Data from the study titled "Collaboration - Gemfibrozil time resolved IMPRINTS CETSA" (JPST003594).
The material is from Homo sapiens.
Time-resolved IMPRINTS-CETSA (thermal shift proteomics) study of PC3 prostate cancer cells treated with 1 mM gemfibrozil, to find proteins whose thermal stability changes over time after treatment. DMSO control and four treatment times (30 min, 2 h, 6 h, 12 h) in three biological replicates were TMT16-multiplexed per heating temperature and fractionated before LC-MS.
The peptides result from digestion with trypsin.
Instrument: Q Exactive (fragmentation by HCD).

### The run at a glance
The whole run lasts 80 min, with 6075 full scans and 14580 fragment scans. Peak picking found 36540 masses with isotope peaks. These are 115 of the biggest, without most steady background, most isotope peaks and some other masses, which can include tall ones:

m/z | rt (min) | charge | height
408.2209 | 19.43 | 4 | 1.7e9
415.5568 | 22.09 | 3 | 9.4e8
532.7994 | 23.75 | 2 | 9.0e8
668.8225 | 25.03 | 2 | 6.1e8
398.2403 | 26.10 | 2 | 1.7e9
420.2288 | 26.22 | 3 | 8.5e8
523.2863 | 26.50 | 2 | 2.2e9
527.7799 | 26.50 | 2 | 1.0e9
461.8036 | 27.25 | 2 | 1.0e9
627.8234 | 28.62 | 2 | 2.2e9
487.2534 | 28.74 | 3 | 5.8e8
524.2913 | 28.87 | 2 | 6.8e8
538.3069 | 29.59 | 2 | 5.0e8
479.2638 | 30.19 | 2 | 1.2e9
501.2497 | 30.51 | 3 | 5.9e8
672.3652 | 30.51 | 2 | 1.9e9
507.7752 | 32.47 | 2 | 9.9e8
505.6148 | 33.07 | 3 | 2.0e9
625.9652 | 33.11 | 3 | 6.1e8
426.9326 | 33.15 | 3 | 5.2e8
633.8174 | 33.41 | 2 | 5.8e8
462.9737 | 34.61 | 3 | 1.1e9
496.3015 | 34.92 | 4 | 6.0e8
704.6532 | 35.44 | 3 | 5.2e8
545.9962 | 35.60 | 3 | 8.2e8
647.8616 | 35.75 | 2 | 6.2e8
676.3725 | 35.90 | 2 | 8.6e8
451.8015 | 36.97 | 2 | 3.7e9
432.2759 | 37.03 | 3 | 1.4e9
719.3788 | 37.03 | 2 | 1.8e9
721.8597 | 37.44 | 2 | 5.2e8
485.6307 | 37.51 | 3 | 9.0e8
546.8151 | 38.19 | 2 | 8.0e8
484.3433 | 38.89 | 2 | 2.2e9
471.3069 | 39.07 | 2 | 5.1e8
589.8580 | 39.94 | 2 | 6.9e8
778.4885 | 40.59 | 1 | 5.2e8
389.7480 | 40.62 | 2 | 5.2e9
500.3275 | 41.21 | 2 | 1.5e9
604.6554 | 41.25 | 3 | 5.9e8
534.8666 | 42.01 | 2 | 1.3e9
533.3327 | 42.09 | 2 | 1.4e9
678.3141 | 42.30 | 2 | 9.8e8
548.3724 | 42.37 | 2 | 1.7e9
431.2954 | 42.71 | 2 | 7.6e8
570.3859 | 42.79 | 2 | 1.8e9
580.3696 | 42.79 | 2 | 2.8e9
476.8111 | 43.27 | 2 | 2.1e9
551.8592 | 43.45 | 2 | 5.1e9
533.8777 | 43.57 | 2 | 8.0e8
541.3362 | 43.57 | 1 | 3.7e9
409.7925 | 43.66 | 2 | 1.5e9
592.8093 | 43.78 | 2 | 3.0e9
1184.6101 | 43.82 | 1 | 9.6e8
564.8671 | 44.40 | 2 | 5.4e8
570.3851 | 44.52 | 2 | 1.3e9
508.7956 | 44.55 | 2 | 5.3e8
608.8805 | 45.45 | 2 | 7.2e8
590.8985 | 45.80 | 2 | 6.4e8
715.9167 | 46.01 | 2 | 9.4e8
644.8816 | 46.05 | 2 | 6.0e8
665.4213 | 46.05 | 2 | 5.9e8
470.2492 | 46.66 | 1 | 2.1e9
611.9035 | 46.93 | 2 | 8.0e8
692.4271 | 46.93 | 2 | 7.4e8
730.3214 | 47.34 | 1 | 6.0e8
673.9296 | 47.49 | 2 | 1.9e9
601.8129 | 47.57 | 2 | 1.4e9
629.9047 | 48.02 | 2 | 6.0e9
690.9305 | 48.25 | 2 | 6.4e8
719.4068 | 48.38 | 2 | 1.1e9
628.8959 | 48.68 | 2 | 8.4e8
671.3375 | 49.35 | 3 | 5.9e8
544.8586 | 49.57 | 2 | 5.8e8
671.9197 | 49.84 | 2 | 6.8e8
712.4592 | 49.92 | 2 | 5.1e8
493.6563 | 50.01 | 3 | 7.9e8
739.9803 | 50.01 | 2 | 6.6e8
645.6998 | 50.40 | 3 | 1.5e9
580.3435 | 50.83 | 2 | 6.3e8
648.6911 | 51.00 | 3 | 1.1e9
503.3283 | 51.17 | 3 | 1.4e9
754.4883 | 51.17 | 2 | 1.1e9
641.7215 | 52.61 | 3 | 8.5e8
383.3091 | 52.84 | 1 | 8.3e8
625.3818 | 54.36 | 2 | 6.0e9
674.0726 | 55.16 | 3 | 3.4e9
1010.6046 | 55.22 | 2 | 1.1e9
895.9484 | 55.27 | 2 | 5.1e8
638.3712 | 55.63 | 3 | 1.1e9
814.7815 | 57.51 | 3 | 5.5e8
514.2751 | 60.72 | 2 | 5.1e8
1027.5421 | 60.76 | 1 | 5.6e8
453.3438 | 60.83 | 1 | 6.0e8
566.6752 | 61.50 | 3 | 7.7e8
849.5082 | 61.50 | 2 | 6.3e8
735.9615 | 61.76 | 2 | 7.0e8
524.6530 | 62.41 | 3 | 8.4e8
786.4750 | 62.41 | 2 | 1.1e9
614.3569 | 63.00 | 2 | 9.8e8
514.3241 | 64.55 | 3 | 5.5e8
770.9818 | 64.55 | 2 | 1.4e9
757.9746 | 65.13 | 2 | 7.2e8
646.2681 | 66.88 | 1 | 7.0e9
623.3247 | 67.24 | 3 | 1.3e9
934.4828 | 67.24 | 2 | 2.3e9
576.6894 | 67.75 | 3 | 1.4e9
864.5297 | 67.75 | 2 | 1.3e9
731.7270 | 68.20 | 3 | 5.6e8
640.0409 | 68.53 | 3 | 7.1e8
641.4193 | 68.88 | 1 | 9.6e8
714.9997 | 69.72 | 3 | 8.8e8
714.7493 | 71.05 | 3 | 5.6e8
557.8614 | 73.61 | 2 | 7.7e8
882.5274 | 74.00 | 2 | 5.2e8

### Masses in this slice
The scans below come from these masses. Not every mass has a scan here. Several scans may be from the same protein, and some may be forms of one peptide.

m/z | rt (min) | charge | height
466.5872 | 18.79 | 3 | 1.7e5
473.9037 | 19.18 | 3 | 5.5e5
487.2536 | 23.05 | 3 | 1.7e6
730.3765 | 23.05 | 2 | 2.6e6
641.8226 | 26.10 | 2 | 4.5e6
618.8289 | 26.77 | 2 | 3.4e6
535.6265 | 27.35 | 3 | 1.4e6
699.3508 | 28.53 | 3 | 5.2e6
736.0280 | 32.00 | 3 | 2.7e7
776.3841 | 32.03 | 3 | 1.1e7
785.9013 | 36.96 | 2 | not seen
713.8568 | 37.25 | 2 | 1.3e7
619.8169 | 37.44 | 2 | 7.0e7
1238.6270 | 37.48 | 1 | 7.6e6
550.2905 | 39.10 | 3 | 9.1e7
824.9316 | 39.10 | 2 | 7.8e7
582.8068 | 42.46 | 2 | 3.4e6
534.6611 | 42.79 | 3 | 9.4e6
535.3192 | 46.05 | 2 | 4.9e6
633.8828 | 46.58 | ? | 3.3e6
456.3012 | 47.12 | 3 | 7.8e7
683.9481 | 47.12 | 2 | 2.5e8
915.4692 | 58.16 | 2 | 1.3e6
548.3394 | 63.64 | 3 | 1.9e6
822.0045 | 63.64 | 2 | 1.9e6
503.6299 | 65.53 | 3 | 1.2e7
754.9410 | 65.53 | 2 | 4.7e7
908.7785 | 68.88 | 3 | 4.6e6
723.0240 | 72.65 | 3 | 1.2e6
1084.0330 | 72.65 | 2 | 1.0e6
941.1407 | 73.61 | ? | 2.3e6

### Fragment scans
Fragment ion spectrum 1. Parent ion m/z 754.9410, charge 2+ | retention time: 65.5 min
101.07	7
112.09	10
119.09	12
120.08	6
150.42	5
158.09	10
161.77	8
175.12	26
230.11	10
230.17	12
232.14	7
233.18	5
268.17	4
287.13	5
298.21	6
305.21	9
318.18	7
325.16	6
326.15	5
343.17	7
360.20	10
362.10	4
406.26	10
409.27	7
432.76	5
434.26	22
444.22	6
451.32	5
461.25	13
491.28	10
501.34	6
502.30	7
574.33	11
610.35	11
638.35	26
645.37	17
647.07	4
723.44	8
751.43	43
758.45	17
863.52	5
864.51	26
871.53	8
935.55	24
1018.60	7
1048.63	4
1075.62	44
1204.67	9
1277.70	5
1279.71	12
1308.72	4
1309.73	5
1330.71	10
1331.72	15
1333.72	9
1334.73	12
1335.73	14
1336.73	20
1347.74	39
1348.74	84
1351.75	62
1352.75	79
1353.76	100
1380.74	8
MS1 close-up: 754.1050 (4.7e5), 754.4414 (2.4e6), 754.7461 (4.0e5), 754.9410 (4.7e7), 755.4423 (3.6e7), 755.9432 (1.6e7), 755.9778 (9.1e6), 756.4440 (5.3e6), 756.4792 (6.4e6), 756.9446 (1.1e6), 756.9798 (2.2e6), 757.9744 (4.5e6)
Call: [+304.2071]-EGFLLALTQGR [99%]
Identified fragments: Q immonium 101.07; R-NH3 immonium 112.09; F immonium 120.08; y1-NH3 158.09; y1 175.12; y2 232.14; internal TQG 287.13; internal LLA 298.21; tag ion 305.21; internal GFL 318.18; y3-NH3 343.17; y3 360.20; a1 406.26; b1 434.26; y4-NH3 444.22; y4 461.25; b2 491.28; y5 574.33; a3 610.35; b3 638.35; y6 645.37; a4 723.44; b4 751.43; y7 758.45; b5 864.51; y8 871.53; b6 935.55; y9 1018.60; b7 1048.63; y10 1075.62

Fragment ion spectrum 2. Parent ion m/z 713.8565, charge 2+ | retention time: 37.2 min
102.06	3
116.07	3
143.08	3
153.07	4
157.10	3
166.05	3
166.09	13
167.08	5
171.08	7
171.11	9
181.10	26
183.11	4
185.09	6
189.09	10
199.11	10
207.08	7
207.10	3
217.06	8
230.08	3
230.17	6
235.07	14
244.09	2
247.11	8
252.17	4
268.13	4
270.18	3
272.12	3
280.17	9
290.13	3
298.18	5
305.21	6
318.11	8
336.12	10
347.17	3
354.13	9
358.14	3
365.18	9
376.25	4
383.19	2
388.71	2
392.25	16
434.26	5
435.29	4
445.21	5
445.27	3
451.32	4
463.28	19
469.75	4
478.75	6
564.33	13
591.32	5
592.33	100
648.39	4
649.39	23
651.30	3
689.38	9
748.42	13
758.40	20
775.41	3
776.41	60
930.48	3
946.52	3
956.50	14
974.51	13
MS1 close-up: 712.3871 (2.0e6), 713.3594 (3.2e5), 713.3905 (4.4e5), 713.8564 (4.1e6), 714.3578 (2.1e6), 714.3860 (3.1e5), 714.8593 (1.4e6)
Call: [+304.2071]-SAEPSPTVM[+15.9949]ST [99%]
Identified fragments: y1-H2O 102.06; internal PS-CO 157.10; internal PS-H2O 167.08; internal PT-CO 171.11; internal PT-H2O 181.10; internal PS 185.09; y2-H2O 189.09; internal PT 199.11; internal M[+15.9949]S-CO 207.08; y2 207.10; internal M[+15.9949]S-H2O 217.06; internal M[+15.9949]S 235.07; internal VM[+15.9949] 247.11; internal PTV-H2O 280.17; y3-CH4SO 290.13; internal PTV 298.18; tag ion 305.21; y3-H2O 336.12; y3 354.13; internal PSPT 383.19; b1 392.25; a2 435.29; internal PTVM[+15.9949] 445.21; b2-H2O 445.27; b2 463.28; a3 564.33; b3 592.33; y6 651.30; b4 689.38; a5 748.42; b5-H2O 758.40; b5 776.41; a7 946.52; b7-H2O 956.50; b7 974.51

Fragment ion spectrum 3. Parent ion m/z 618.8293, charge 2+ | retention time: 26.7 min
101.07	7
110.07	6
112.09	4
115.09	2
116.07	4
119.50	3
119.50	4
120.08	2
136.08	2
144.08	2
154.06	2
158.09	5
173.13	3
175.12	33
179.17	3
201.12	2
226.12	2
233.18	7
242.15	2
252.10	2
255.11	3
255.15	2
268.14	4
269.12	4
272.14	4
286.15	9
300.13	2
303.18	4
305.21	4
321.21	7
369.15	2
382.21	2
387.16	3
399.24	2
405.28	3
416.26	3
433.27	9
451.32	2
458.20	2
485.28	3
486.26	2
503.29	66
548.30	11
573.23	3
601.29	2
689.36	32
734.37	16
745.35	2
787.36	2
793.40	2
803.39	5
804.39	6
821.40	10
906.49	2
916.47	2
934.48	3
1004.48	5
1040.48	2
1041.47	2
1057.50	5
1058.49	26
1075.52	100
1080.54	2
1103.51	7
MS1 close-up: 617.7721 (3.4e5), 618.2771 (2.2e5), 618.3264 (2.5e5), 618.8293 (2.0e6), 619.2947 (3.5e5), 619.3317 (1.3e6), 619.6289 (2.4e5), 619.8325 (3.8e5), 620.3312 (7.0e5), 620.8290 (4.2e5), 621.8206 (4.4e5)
Call: [+304.2071]-QDADSLQR [99%]
Identified fragments: Q immonium 101.07; R-NH3 immonium 112.09; y1-NH3 158.09; internal SL-CO 173.13; y1 175.12; internal SL 201.12; internal LQ 242.15; y2-NH3 286.15; y2 303.18; tag ion 305.21; y3-NH3 399.24; a1 405.28; y3 416.26; b1 433.27; y4-H2O 485.28; y4-NH3 486.26; y4 503.29; b2 548.30; y5-NH3 601.29; y6 689.36; b4 734.37; y7-NH3 787.36; a5 793.40; b5-H2O 803.39; y7 804.39; b5 821.40; a6 906.49; b6-H2O 916.47; b6 934.48

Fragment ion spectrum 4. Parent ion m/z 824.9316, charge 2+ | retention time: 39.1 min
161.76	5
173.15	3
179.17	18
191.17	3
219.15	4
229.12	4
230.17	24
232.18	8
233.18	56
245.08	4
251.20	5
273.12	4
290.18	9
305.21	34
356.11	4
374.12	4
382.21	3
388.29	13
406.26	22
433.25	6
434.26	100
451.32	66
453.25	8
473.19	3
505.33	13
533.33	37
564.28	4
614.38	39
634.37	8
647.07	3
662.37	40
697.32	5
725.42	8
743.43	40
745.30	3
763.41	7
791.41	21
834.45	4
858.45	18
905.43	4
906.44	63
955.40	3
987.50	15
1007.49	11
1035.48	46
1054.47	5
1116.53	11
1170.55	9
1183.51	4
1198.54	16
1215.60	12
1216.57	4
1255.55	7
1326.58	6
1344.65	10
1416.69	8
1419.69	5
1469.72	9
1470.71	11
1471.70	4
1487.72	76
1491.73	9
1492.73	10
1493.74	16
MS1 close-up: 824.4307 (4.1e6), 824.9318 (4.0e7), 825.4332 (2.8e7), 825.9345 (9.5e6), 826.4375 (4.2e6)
Call: [+304.2071]-EVEEDEYK[+304.2071] [99%]
Identified fragments: internal VE 229.12; internal ED 245.08; tag ion 305.21; internal EED-H2O 356.11; internal EED 374.12; a1 406.26; b1 434.26; y1 451.32; internal VEED 473.19; a2 505.33; b2 533.33; y2 614.38; a3 634.37; b3 662.37; y3-H2O 725.42; y3 743.43; a4 763.41; b4 791.41; y4 858.45; b5 906.44; y5 987.50; a6 1007.49; b6 1035.48; y6 1116.53; a7 1170.55; b7 1198.54; y7 1215.60

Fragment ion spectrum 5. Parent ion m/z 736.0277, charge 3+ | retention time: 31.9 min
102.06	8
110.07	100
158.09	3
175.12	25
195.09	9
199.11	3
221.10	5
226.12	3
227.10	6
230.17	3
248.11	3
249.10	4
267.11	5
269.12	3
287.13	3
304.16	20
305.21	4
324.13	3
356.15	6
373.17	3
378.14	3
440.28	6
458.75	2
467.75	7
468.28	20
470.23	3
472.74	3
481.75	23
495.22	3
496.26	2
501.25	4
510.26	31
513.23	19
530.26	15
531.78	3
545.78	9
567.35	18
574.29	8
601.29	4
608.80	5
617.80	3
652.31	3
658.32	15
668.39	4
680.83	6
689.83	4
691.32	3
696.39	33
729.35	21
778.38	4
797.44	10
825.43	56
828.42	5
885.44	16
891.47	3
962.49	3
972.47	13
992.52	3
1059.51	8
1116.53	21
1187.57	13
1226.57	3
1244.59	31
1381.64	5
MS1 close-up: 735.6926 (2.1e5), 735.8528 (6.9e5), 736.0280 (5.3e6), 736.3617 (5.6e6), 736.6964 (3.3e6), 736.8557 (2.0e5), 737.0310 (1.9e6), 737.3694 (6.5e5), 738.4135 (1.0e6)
Call: [+304.2071]-YVEEHGAGSSGVAGAPEER [99%]
Identified fragments: E immonium 102.06; H immonium 110.07; y1-NH3 158.09; y1 175.12; internal HG 195.09; internal PE-CO 199.11; internal GAP 226.12; internal PE 227.10; internal EH-H2O 249.10; internal EH 267.11; y2-NH3 287.13; y2 304.16; tag ion 305.21; internal EHG 324.13; internal PEE 356.15; a1 440.28; b1 468.28; b5-H2O++ 472.74; b5++ 481.75; internal VEEH 495.22; b6-H2O++ 501.25; b6++ 510.26; y4-NH3 513.23; y4 530.26; b7++ 545.78; b2 567.35; b8++ 574.29; y5 601.29; b9-H2O++ 608.80; b9++ 617.80; b10-H2O++ 652.31; y6 658.32; a3 668.39; b11-H2O++ 680.83; b11++ 689.83; y15++ 691.32; b3 696.39; y7 729.35; a4 797.44; b4 825.43; y8 828.42; y9 885.44; b5 962.49; y10 972.47; y11 1059.51; y12 1116.53; y13 1187.57; y14-H2O 1226.57; y14 1244.59; y15 1381.64

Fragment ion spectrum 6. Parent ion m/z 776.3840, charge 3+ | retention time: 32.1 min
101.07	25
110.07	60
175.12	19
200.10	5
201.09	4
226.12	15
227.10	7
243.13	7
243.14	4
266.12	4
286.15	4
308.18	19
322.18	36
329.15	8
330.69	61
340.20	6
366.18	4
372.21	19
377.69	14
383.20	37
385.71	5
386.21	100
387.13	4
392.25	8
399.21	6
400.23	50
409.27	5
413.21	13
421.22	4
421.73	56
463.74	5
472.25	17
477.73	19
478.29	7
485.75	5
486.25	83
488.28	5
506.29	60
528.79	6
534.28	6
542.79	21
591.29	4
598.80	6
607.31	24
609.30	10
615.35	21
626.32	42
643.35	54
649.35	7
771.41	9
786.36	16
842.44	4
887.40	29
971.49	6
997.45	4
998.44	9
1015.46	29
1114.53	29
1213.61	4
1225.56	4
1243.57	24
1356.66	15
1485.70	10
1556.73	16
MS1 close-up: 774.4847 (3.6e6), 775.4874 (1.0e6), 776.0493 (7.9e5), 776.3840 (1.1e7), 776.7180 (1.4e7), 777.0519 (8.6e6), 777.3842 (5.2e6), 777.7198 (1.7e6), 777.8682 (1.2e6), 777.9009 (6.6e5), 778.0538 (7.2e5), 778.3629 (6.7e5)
Call: [+304.2071]-SNHQAELEVQTC[+57.0215]PEPQR [99%]
Identified fragments: Q immonium 101.07; H immonium 110.07; y1 175.12; internal QA 200.10; internal AE 201.09; internal PQ 226.12; internal PE 227.10; internal EL 243.13; internal HQ 266.12; y2-NH3 286.15; b3++ 322.18; internal QAE 329.15; b4-NH3++ 377.69; y3-NH3 383.20; b4++ 386.21; internal C[+57.0215]PE 387.13; b1 392.25; y3 400.23; b5-NH3++ 413.21; b5++ 421.73; b6-NH3++ 477.73; a2 478.29; b6++ 486.25; b2-H2O 488.28; b2 506.29; b7-NH3++ 534.28; b7++ 542.79; b8-NH3++ 598.80; b8++ 607.31; y5-NH3 609.30; a3 615.35; y5 626.32; b3 643.35; b4 771.41; y6 786.36; b5 842.44; y7 887.40; b6 971.49; y8-H2O 997.45; y8-NH3 998.44; y8 1015.46; y9 1114.53; b8 1213.61; y10-H2O 1225.56; y10 1243.57; y11 1356.66; y12 1485.70; y13 1556.73

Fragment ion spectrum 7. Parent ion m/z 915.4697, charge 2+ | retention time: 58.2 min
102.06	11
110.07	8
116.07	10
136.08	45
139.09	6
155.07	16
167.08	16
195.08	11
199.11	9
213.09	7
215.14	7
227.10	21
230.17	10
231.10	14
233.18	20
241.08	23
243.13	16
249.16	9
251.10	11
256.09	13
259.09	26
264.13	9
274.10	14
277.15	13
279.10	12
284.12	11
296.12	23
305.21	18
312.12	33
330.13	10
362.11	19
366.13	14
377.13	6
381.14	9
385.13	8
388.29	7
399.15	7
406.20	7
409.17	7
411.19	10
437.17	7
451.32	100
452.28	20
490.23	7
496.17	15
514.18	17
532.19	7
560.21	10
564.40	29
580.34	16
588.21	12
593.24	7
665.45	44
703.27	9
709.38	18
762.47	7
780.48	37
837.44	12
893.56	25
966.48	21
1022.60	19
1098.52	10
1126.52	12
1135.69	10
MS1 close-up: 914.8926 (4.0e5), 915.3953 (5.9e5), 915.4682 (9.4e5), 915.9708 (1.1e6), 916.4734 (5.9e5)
Call: EEASDYLELDTIK[+304.2071] [99%]
Identified fragments: a1 102.06; Y immonium 136.08; internal TI 215.14; a2 231.10; b2-H2O 241.08; internal LE 243.13; internal YL-CO 249.16; internal DY-CO 251.10; internal ASD-H2O 256.09; b2 259.09; internal ASD 274.10; internal YL 277.15; internal DY 279.10; tag ion 305.21; b3-H2O 312.12; b3 330.13; internal SDY 366.13; b4-H2O 399.15; internal YLE 406.20; internal ASDY 437.17; y1 451.32; b5-H2O 514.18; b5 532.19; y2 564.40; y3 665.45; y4-H2O 762.47; y4 780.48; y5 893.56; y6 1022.60; y7 1135.69

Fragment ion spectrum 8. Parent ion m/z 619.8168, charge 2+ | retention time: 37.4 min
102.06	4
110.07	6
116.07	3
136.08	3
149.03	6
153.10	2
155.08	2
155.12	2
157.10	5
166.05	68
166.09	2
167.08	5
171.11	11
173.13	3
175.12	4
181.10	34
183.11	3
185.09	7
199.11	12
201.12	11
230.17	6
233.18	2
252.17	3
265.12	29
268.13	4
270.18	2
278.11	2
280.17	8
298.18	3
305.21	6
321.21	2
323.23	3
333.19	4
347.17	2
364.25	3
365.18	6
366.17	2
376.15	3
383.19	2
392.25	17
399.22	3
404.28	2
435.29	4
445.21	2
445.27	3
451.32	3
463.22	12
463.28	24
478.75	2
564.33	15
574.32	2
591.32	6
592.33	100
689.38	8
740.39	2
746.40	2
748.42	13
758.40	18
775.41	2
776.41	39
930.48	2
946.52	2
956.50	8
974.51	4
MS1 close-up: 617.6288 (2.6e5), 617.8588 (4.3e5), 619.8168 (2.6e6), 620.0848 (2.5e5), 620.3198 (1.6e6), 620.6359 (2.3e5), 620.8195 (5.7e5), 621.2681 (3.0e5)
Compared with scan 2, the neutral mass is about 188.08 Da lighter. Shared peaks include that scan's b1, b2, b3, b4, b5 and b7. Shifted by that mass: scan 2's y3 to 166.05 (y1 here), y6 to 463.22 (y4 here).
Call: [+304.2071]-SAEPSPTVM[+15.9949] [99%]
Identified fragments: E immonium 102.06; internal PS-CO 157.10; y1 166.05; internal PS-H2O 167.08; internal PT-CO 171.11; internal PT-H2O 181.10; internal PS 185.09; internal PT 199.11; y2-CH4SO 201.12; y2 265.12; internal PTV-H2O 280.17; internal PTV 298.18; tag ion 305.21; a1 364.25; y3 366.17; internal PSPT 383.19; b1 392.25; y4-CH4SO 399.22; a2 435.29; y4-H2O 445.21; b2-H2O 445.27; y4 463.22; b2 463.28; a3 564.33; b3-H2O 574.32; b3 592.33; b4 689.38; a5 748.42; b5-H2O 758.40; b5 776.41; a7 946.52; b7-H2O 956.50; b7 974.51

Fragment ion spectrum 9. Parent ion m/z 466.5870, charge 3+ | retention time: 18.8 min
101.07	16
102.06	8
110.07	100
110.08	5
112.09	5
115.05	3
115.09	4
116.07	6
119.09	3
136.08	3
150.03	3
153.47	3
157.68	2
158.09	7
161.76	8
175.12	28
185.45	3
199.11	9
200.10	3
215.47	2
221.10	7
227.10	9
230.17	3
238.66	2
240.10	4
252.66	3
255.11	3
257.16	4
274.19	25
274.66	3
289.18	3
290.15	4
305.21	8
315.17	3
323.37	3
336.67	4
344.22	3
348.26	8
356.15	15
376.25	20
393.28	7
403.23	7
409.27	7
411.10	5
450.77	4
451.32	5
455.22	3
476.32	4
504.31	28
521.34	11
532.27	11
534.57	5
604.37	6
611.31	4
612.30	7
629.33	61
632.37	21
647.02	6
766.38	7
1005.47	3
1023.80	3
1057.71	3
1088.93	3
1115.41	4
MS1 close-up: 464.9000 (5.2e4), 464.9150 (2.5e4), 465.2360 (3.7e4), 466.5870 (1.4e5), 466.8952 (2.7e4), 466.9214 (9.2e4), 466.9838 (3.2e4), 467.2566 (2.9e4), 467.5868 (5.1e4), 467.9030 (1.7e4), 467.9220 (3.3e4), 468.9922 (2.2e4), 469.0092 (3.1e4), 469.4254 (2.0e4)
Call: [+304.2071]-AQQHPEEVR [99%]
Identified fragments: Q immonium 101.07; E immonium 102.06; H immonium 110.07; R-NH3 immonium 112.09; y1-NH3 158.09; y1 175.12; internal PE-CO 199.11; internal PE 227.10; y2-NH3 257.16; y2 274.19; tag ion 305.21; y5++ 315.17; a1 348.26; internal PEE 356.15; b1 376.25; y3 403.23; a2 476.32; b2 504.31; y4 532.27; a3 604.37; y5-H2O 611.31; y5-NH3 612.30; y5 629.33; b3 632.37; y6 766.38; y8-NH3 1005.47

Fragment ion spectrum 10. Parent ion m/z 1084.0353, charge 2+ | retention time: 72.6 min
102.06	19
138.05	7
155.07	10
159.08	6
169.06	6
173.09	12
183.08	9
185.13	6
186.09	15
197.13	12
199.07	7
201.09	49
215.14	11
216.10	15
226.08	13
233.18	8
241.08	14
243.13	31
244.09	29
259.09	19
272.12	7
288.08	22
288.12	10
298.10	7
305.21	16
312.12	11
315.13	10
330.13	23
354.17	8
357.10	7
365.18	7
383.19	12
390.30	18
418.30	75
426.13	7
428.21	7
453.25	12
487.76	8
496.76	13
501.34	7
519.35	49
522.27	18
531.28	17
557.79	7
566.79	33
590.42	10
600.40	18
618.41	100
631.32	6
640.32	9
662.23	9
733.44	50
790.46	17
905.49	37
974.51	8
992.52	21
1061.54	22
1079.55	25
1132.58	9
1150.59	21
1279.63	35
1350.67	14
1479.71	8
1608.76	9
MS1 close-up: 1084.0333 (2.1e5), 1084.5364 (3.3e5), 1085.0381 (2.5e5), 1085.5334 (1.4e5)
Call: [+304.2071]-ITVN[+0.9840]GDSSAEAEELANEI [99%]
Identified fragments: E immonium 102.06; internal SA 159.08; internal AE-CO 173.09; internal AE-H2O 183.08; internal LA 185.13; internal AN 186.09; internal AE 201.09; internal NE-CO 216.10; internal NE-H2O 226.08; internal EE-H2O 241.08; y2-H2O 243.13; internal NE 244.09; internal EE 259.09; internal VN[+0.9840]G 272.12; internal N[+0.9840]GD 288.08; internal SAE 288.12; tag ion 305.21; internal EAE-H2O 312.12; internal ANE 315.13; internal EAE 330.13; a1 390.30; b1 418.30; y4-H2O 428.21; b2-H2O 501.34; b2 519.35; a3 590.42; b3-H2O 600.40; b3 618.41; b4 733.44; b5 790.46; b6 905.49; b7-H2O 974.51; b7 992.52; b8-H2O 1061.54; b8 1079.55; b9-H2O 1132.58; b9 1150.59; b10 1279.63; b11 1350.67; b12 1479.71; b13 1608.76

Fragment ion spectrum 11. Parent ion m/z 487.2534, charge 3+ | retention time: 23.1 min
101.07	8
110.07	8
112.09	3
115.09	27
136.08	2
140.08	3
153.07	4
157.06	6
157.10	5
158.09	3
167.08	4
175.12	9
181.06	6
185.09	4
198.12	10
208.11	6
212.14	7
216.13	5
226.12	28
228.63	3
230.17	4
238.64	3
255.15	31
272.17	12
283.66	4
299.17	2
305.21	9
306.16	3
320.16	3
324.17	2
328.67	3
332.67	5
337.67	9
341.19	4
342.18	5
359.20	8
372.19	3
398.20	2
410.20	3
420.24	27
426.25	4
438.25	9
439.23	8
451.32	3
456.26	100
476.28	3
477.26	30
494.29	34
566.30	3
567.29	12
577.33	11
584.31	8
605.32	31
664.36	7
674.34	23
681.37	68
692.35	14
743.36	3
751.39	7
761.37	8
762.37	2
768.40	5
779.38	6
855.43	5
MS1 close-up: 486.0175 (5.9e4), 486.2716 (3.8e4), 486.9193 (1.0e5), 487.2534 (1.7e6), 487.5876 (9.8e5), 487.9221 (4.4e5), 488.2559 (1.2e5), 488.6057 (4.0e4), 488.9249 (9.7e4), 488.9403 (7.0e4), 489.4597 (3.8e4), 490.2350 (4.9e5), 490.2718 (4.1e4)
Call: [+304.2071]-DGQSSPQPSPR [99%]
Identified fragments: Q immonium 101.07; R-NH3 immonium 112.09; internal SP-CO 157.10; y1-NH3 158.09; internal SP-H2O 167.08; y1 175.12; internal SP 185.09; internal PQ-CO 198.12; internal PQ 226.12; y4++ 228.63; y2-NH3 255.15; y2 272.17; y5-H2O++ 283.66; tag ion 305.21; y6-NH3++ 332.67; y6++ 341.19; y3-NH3 342.18; y3 359.20; internal SPQP 410.20; b1 420.24; y4-H2O 438.25; y4-NH3 439.23; y4 456.26; b2 477.26; y5-H2O 566.30; y5-NH3 567.29; a3 577.33; y5 584.31; b3 605.32; a4 664.36; b4-H2O 674.34; y6 681.37; b4 692.35; a5 751.39; b5-H2O 761.37; b5-NH3 762.37; y7 768.40; b5 779.38; y8 855.43

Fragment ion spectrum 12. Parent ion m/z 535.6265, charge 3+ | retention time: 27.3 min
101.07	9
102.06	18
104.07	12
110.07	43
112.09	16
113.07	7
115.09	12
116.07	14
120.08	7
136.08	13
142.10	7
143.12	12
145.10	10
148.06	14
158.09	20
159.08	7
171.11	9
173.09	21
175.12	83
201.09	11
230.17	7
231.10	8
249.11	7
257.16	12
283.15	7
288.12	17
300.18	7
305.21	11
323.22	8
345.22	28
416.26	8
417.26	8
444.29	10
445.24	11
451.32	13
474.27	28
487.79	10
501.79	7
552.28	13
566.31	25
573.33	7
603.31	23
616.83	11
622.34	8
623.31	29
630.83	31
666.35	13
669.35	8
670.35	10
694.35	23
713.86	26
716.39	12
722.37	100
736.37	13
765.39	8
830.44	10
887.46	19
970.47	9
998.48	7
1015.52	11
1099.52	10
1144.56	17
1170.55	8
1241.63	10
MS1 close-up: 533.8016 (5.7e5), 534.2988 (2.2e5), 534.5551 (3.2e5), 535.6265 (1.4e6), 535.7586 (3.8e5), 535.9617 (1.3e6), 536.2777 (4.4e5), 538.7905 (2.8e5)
Call: [+304.2071]-REQGNIEEAVR [99%]
Identified fragments: Q immonium 101.07; E immonium 102.06; R-NH3 immonium 112.09; y1-NH3 158.09; y1 175.12; y2-NH3 257.16; tag ion 305.21; y3 345.22; b5++ 445.24; y4 474.27; b6++ 501.79; b7++ 566.31; b2-NH3 573.33; y5 603.31; b8++ 630.83; b9++ 666.35; y6 716.39; y7 830.44; y8 887.46; y9-NH3 998.48; y9 1015.52; y10 1144.56

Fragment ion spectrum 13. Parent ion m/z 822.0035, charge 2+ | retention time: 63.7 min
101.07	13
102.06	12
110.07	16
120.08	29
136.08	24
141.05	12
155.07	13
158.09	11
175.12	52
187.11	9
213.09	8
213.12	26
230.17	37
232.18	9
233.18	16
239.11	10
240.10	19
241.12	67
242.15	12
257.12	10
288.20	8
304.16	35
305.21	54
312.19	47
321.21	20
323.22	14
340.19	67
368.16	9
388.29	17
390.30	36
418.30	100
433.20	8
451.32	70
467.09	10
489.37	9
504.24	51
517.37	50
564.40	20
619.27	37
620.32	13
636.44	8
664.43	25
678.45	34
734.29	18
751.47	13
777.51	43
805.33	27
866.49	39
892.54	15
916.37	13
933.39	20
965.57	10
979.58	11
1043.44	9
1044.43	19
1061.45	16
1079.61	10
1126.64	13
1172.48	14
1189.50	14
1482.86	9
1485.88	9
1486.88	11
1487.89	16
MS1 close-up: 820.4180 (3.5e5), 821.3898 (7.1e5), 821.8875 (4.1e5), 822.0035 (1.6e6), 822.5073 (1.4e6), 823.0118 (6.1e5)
Call: [+304.2071]-LVFSN[+0.9840]VNLK[+304.2071] [99%]
Identified fragments: F immonium 120.08; tag ion 305.21; a1 390.30; b1 418.30; y1 451.32; a2 489.37; b2 517.37; y2 564.40; a3 636.44; b3 664.43; y3 678.45; b4 751.47; y4 777.51; b5 866.49; y5 892.54; b6 965.57; y6 979.58; b7 1079.61; y7 1126.64

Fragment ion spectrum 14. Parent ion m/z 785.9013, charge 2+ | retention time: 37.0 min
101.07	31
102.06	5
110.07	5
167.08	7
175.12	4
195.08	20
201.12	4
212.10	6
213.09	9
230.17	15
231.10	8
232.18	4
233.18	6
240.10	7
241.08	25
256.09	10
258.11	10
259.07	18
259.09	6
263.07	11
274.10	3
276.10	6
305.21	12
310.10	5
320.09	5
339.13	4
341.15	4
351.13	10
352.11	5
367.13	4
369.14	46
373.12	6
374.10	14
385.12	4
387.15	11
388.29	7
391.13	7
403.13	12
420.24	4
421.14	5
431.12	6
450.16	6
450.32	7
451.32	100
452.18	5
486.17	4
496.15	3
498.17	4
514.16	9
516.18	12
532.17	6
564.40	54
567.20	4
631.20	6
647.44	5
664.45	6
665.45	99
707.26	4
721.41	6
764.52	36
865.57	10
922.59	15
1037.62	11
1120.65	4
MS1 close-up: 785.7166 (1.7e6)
Call: EEQM[+15.9949]DGTVTLK[+304.2071] [99%]
Identified fragments: Q immonium 101.07; a1 102.06; internal TV 201.12; a2 231.10; internal EQ-H2O 240.10; b2-H2O 241.08; internal DGT-H2O 256.09; internal EQ 258.11; b2 259.09; internal M[+15.9949]D 263.07; internal DGT 274.10; internal QM[+15.9949] 276.10; tag ion 305.21; internal M[+15.9949]DG 320.09; b3-H2O 369.14; b3 387.15; internal QM[+15.9949]D 391.13; internal M[+15.9949]DGT 421.14; y1 451.32; b4-H2O 516.18; y2 564.40; b5-H2O 631.20; y3-H2O 647.44; y3 665.45; y4 764.52; y5 865.57; y6 922.59; y7 1037.62; y8-CH4SO 1120.65

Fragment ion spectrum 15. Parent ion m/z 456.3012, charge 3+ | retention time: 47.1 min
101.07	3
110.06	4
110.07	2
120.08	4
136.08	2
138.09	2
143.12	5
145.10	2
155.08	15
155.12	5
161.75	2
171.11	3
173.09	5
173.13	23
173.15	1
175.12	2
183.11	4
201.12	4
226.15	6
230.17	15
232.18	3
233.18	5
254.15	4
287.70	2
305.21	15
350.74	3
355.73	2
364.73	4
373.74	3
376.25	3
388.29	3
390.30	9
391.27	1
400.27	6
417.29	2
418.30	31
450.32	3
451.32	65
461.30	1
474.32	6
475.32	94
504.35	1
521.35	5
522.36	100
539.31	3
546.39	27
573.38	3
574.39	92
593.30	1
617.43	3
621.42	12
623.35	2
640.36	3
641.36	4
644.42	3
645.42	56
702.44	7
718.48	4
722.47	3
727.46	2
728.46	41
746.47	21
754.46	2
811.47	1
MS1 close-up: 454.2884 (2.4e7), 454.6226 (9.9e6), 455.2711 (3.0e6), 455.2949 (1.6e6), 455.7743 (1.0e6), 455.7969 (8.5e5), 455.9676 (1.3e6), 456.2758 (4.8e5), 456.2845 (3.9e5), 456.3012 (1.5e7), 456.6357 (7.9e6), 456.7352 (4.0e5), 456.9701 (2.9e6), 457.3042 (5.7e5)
Call: [+304.2071]-LGVATVAK[+304.2071] [99%]
Identified fragments: internal VA-CO 143.12; internal AT-CO 145.10; internal AT-H2O 155.08; internal VA 171.11; internal AT 173.09; internal TV-CO 173.13; internal TV-H2O 183.11; internal TV 201.12; tag ion 305.21; a1 390.30; b1 418.30; y1 451.32; b2 475.32; y2-H2O 504.35; y2 522.36; a3 546.39; b3 574.39; a4 617.43; y3 621.42; b4 645.42; a5 718.48; y4 722.47; b5-H2O 728.46; b5 746.47

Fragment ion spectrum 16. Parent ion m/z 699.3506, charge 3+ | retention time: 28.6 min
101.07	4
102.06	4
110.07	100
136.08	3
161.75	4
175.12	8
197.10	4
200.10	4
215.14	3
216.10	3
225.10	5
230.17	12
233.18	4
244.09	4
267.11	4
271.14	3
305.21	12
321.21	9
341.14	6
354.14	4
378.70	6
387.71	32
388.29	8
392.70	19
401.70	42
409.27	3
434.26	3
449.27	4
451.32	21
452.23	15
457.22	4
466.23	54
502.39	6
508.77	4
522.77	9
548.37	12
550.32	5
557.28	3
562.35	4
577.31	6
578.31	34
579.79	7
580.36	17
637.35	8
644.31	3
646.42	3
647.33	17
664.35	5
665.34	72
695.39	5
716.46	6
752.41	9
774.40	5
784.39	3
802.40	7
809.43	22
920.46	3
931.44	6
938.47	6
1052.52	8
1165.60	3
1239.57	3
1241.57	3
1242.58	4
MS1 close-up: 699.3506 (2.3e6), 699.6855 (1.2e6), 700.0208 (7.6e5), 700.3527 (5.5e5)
Call: [+304.2071]-GSESHELNEGGDEK[+304.2071] [99%]
Identified fragments: E immonium 102.06; H immonium 110.07; internal SH-CO 197.10; internal NE-CO 216.10; internal SH 225.10; internal NE 244.09; internal HE 267.11; tag ion 305.21; internal ESH 354.14; b5-H2O++ 392.70; b5++ 401.70; b2 449.27; y1 451.32; b6-H2O++ 457.22; b6++ 466.23; b7++ 522.77; a3 550.32; y2-H2O 562.35; b3 578.31; b8++ 579.79; y2 580.36; a4 637.35; b9++ 644.31; b4-H2O 647.33; b4 665.34; y3 695.39; y4 752.41; a5 774.40; b5-H2O 784.39; b5 802.40; y5 809.43; y6-H2O 920.46; b6 931.44; y6 938.47; y7 1052.52; y8 1165.60

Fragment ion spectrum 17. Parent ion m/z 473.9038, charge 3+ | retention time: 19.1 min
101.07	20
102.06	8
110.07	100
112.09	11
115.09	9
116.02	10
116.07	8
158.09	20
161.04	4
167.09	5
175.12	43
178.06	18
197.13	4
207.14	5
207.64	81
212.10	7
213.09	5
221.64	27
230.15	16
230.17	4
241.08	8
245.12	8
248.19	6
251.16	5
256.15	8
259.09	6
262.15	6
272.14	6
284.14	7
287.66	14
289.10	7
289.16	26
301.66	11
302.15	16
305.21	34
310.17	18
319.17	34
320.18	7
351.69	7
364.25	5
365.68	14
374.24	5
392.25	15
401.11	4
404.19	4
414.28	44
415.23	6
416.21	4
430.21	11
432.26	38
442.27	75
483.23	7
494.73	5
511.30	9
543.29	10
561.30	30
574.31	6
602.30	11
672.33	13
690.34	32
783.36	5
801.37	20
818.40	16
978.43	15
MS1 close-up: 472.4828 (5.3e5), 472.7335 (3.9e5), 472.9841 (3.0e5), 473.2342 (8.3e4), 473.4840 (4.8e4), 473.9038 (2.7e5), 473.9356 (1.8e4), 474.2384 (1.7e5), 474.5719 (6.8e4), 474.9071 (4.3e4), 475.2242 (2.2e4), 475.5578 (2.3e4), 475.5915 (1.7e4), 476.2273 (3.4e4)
Call: [+304.2071]-HC[+57.0215]QEEIGSR [99%]
Identified fragments: Q immonium 101.07; E immonium 102.06; H immonium 110.07; R-NH3 immonium 112.09; y1-NH3 158.09; y1 175.12; b1++ 221.64; internal EE-H2O 241.08; y2-NH3 245.12; internal EE 259.09; y2 262.15; internal C[+57.0215]Q 289.10; b2++ 301.66; y3-NH3 302.15; tag ion 305.21; y3 319.17; b3++ 365.68; a1 414.28; y4-NH3 415.23; b4++ 430.21; y4 432.26; b1 442.27; b5++ 494.73; y5-H2O 543.29; y5 561.30; a2 574.31; b2 602.30; y6-H2O 672.33; y6 690.34; y7-NH3 801.37; y7 818.40; y8 978.43

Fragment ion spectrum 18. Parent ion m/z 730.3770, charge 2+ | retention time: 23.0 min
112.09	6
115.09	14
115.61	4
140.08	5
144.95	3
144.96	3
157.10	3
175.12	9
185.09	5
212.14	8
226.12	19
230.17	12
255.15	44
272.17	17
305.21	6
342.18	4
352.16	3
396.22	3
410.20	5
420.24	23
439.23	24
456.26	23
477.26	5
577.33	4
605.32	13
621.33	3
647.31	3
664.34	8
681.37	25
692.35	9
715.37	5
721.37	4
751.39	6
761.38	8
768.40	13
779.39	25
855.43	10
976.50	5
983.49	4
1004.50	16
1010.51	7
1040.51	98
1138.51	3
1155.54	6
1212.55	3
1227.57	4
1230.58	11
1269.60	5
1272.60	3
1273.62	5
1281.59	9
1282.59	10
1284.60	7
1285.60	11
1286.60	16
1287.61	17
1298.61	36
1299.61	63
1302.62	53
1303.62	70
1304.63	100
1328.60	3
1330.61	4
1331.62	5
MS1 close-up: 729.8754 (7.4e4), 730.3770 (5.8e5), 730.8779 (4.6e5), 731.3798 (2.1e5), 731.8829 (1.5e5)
Same neutral mass as scan 11, in a different charge state and at about the same time. The peaks in common include that scan's b4, b5, y1, y2, y4, y6, y7 and y8.
Call: [+304.2071]-DGQSSPQPSPR [99%]
Identified fragments: R-NH3 immonium 112.09; internal SP-CO 157.10; y1 175.12; internal SP 185.09; internal PQ 226.12; y2-NH3 255.15; y2 272.17; tag ion 305.21; y3-NH3 342.18; internal SPQP 410.20; b1 420.24; y4-NH3 439.23; y4 456.26; b2 477.26; a3 577.33; b3 605.32; y6-NH3 664.34; y6 681.37; b4 692.35; p-H2O++ 721.37; a5 751.39; b5-H2O 761.38; y7 768.40; b5 779.39; y8 855.43; a7 976.50; y9 983.49; b7 1004.50; y10 1040.51

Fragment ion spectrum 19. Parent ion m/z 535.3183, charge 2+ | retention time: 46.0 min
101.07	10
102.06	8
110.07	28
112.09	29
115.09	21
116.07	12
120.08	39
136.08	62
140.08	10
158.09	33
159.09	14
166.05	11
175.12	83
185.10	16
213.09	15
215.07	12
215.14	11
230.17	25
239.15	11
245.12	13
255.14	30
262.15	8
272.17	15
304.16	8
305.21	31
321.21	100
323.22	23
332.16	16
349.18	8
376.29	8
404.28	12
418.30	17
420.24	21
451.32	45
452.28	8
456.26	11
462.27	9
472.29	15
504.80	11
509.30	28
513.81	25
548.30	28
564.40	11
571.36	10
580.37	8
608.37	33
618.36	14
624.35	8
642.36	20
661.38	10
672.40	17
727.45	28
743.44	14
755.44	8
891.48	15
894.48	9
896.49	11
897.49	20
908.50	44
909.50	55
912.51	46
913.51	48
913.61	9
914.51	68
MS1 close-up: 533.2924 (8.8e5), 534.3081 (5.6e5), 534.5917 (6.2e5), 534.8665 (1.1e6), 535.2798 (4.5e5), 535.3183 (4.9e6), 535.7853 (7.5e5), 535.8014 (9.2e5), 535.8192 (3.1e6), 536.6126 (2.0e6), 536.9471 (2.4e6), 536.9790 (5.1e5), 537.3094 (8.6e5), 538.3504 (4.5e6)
Call: [+304.2071]-FGVLSSR [99%]
Identified fragments: R-NH3 immonium 112.09; F immonium 120.08; y1-NH3 158.09; y1 175.12; y2-NH3 245.12; y2 262.15; tag ion 305.21; y3-NH3 332.16; y3 349.18; b1 452.28; y4 462.27; b2 509.30; a3 580.37; b3 608.37; y6 618.36

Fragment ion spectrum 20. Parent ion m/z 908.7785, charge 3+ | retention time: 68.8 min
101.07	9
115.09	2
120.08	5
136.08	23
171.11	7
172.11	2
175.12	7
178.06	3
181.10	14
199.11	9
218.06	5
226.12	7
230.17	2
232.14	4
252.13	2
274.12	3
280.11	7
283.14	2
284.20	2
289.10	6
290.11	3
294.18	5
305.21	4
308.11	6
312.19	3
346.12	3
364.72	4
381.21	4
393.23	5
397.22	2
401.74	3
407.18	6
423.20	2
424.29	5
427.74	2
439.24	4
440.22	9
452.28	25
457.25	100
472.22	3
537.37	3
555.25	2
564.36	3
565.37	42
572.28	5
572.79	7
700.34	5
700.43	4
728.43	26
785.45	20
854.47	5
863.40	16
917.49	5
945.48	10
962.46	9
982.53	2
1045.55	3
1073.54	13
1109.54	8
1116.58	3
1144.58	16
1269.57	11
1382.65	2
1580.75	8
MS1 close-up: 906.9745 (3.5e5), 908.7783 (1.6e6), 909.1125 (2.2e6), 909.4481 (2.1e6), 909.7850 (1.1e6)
Call: [+304.2071]-FLYGC[+57.0215]QAPTIC[+57.0215]FVYQDPQGR [99%]
Identified fragments: Q immonium 101.07; F immonium 120.08; Y immonium 136.08; internal PT-CO 171.11; y1 175.12; internal PT-H2O 181.10; internal PT 199.11; internal GC[+57.0215] 218.06; internal PQ 226.12; y2 232.14; internal IC[+57.0215] 274.12; internal C[+57.0215]F-CO 280.11; internal PQG 283.14; internal C[+57.0215]Q 289.10; internal PTI-H2O 294.18; tag ion 305.21; internal C[+57.0215]F 308.11; internal PTI 312.19; internal GC[+57.0215]Q 346.12; internal C[+57.0215]FV 407.18; y7-H2O++ 423.20; a1 424.29; y4-H2O 439.24; y4-NH3 440.22; b1 452.28; y4 457.25; internal PTIC[+57.0215] 472.22; a2 537.37; y5-NH3 555.25; b2 565.37; y5 572.28; y6 700.34; a3 700.43; b3 728.43; b4 785.45; y7 863.40; a5 917.49; b5 945.48; y8 962.46; a6 1045.55; b6 1073.54; y9 1109.54; a7 1116.58; b7 1144.58; y10 1269.57; y11 1382.65; y13 1580.75

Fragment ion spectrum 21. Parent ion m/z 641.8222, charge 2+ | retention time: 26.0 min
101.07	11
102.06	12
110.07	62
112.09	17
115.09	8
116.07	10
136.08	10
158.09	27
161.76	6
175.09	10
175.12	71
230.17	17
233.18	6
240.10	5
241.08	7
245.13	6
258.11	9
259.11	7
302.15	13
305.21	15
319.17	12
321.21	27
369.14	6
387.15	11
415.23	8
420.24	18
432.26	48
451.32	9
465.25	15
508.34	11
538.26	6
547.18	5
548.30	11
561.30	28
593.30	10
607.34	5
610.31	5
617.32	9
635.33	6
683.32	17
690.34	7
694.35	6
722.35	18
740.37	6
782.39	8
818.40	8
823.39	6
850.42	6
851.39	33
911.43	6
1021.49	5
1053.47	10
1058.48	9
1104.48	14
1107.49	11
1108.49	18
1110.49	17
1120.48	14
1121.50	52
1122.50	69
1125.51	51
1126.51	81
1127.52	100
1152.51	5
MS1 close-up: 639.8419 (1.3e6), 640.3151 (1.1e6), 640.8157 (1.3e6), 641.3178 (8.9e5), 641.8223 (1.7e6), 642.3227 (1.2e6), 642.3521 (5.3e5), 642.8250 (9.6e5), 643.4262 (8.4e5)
Against scan 17, the neutral mass is about 137.06 Da lighter. The peaks in common include that scan's y1, y3, y4, y5, y6 and y7. Moved by the same mass: that scan's b2 to 465.25 (b1 here).
Call: [+304.2071]-C[+57.0215]QEEIGSR [99%]
Identified fragments: Q immonium 101.07; E immonium 102.06; R-NH3 immonium 112.09; y1-NH3 158.09; y1 175.12; y2-NH3 245.13; y3-NH3 302.15; tag ion 305.21; y3 319.17; internal QEE-H2O 369.14; internal QEE 387.15; y4-NH3 415.23; y4 432.26; b1 465.25; y5 561.30; b2 593.30; y6 690.34; a3 694.35; b3 722.35; y7 818.40; a4 823.39; b4 851.39; b6 1021.49

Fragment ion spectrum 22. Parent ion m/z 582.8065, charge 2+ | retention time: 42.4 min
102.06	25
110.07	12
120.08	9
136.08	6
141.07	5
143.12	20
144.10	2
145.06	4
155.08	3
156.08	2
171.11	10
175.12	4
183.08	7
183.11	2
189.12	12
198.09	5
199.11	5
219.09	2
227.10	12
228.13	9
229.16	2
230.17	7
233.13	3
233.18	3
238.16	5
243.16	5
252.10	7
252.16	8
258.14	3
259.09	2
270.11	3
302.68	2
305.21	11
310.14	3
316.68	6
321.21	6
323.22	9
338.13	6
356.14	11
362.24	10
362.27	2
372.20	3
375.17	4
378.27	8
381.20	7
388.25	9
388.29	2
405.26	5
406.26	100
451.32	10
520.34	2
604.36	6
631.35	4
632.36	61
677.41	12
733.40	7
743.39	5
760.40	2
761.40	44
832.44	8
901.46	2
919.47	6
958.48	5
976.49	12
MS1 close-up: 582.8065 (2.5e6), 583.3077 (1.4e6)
Call: [+304.2071]-TPEEASGLG [99%]
Identified fragments: E immonium 102.06; internal SG 145.06; y2-H2O 171.11; y2 189.12; internal PE-CO 199.11; internal PE 227.10; y3-H2O 228.13; internal SGL 258.14; internal EE 259.09; tag ion 305.21; internal PEE-H2O 338.13; internal PEE 356.14; a1 378.27; b1 406.26; a3 604.36; b3 632.36; a4 733.40; b4-H2O 743.39; b4 761.40; b5 832.44; b6-H2O 901.46; b6 919.47; b7-H2O 958.48; b7 976.49

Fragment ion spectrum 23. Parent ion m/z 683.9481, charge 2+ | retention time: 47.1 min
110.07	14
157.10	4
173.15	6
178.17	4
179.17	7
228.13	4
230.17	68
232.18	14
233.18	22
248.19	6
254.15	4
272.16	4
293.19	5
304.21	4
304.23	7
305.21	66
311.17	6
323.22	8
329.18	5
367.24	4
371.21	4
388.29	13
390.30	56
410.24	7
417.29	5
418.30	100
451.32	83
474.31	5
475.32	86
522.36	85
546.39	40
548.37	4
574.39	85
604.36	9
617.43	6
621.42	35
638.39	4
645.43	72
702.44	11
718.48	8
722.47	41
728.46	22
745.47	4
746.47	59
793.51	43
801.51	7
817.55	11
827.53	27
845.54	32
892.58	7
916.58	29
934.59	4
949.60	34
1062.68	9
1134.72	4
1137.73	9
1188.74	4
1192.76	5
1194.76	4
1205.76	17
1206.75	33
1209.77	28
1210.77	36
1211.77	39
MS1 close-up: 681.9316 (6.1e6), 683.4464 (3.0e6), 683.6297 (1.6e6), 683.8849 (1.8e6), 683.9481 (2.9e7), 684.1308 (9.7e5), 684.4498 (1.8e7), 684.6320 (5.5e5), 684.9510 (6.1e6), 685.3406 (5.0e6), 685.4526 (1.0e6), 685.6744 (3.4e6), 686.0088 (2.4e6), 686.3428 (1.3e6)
Same neutral mass as scan 15, in a different charge state and at about the same time. Recurring here: scan 15's b2, b3, b4, b5, y1, y2, y3 and y4.
Call: [+304.2071]-LGVATVAK[+304.2071] [99%]
Identified fragments: internal GV 157.10; internal GVA 228.13; internal VAT-H2O 254.15; internal VAT 272.16; tag ion 305.21; internal GVAT 329.18; a1 390.30; b1 418.30; y1 451.32; b2 475.32; y2 522.36; a3 546.39; b3 574.39; a4 617.43; y3 621.42; b4 645.43; a5 718.48; y4 722.47; b5-H2O 728.46; b5 746.47; y5 793.51; a6 817.55; b6-H2O 827.53; b6 845.54; y6 892.58; b7 916.58; y7 949.60

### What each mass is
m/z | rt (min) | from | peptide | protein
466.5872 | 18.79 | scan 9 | [+304.2071]-AQQHPEEVR | DPP3
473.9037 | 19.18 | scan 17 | [+304.2071]-HC[+57.0215]QEEIGSR | PXN
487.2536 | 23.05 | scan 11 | [+304.2071]-DGQSSPQPSPR | CARMIL1
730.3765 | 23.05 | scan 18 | [+304.2071]-DGQSSPQPSPR | CARMIL1
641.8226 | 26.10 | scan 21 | [+304.2071]-C[+57.0215]QEEIGSR | PXN
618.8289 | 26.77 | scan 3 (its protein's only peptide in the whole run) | [+304.2071]-QDADSLQR | FDPS (rests on one peptide)
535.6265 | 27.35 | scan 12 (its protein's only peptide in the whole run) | [+304.2071]-REQGNIEEAVR | OGT (rests on one peptide)
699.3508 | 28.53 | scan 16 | [+304.2071]-GSESHELNEGGDEK[+304.2071] | CARMIL1
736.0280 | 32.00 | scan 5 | [+304.2071]-YVEEHGAGSSGVAGAPEER | CIC
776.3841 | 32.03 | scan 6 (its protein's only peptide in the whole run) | [+304.2071]-SNHQAELEVQTC[+57.0215]PEPQR | CCDC9B (rests on one peptide)
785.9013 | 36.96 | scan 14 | EEQM[+15.9949]DGTVTLK[+304.2071] | DDB1
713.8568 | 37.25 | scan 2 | [+304.2071]-SAEPSPTVM[+15.9949]ST | PXN
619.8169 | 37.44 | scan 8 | [+304.2071]-SAEPSPTVM[+15.9949] | PXN
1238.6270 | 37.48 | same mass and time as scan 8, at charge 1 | [+304.2071]-SAEPSPTVM[+15.9949] | PXN
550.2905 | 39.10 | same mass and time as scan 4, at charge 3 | [+304.2071]-EVEEDEYK[+304.2071] | HSP90B1
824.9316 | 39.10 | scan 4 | [+304.2071]-EVEEDEYK[+304.2071] | HSP90B1
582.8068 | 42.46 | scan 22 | [+304.2071]-TPEEASGLG | CIC
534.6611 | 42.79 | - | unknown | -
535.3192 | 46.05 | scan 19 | [+304.2071]-FGVLSSR | DDB1
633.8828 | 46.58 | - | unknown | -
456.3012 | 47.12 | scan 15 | [+304.2071]-LGVATVAK[+304.2071] | PXN
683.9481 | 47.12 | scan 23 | [+304.2071]-LGVATVAK[+304.2071] | PXN
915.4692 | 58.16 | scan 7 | EEASDYLELDTIK[+304.2071] | HSP90B1
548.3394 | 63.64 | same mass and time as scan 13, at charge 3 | [+304.2071]-LVFSN[+0.9840]VNLK[+304.2071] | DDB1
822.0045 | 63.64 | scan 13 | [+304.2071]-LVFSN[+0.9840]VNLK[+304.2071] | DDB1
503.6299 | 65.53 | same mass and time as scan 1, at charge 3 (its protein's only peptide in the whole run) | [+304.2071]-EGFLLALTQGR | NAGK (rests on one peptide)
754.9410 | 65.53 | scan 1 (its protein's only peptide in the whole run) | [+304.2071]-EGFLLALTQGR | NAGK (rests on one peptide)
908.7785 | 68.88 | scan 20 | [+304.2071]-FLYGC[+57.0215]QAPTIC[+57.0215]FVYQDPQGR | DDB1
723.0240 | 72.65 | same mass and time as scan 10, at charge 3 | [+304.2071]-ITVN[+0.9840]GDSSAEAEELANEI | NAA15
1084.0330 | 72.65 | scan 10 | [+304.2071]-ITVN[+0.9840]GDSSAEAEELANEI | NAA15
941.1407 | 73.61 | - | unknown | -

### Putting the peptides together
- Scans 2, 8, 15, 17, 21 and 23: 5 peptides of Paxillin (PXN, P49023). These scans cover residues 126-136, 348-355 and 386-394 of its 591 residues.
- Scans 4 and 7: 2 peptides of Endoplasmin (HSP90B1, P14625). These scans cover residues 253-265 and 349-356 of its 803 residues.
- Scans 5 and 22: 2 peptides of Protein capicua homolog (CIC, Q96RK0). These scans cover residues 122-140 and 143-151 of its 2517 residues.
- Scans 11, 16 and 18: 2 peptides of F-actin-uncapping protein LRRC16A (CARMIL1, Q5VZK9). These scans cover residues 1046-1059 and 1311-1321 of its 1371 residues.
- Scans 13, 14, 19 and 20: 4 peptides of DNA damage-binding protein 1 (DDB1, Q16531). These scans cover residues 169-188, 288-298, 666-674 and 733-739 of its 1140 residues.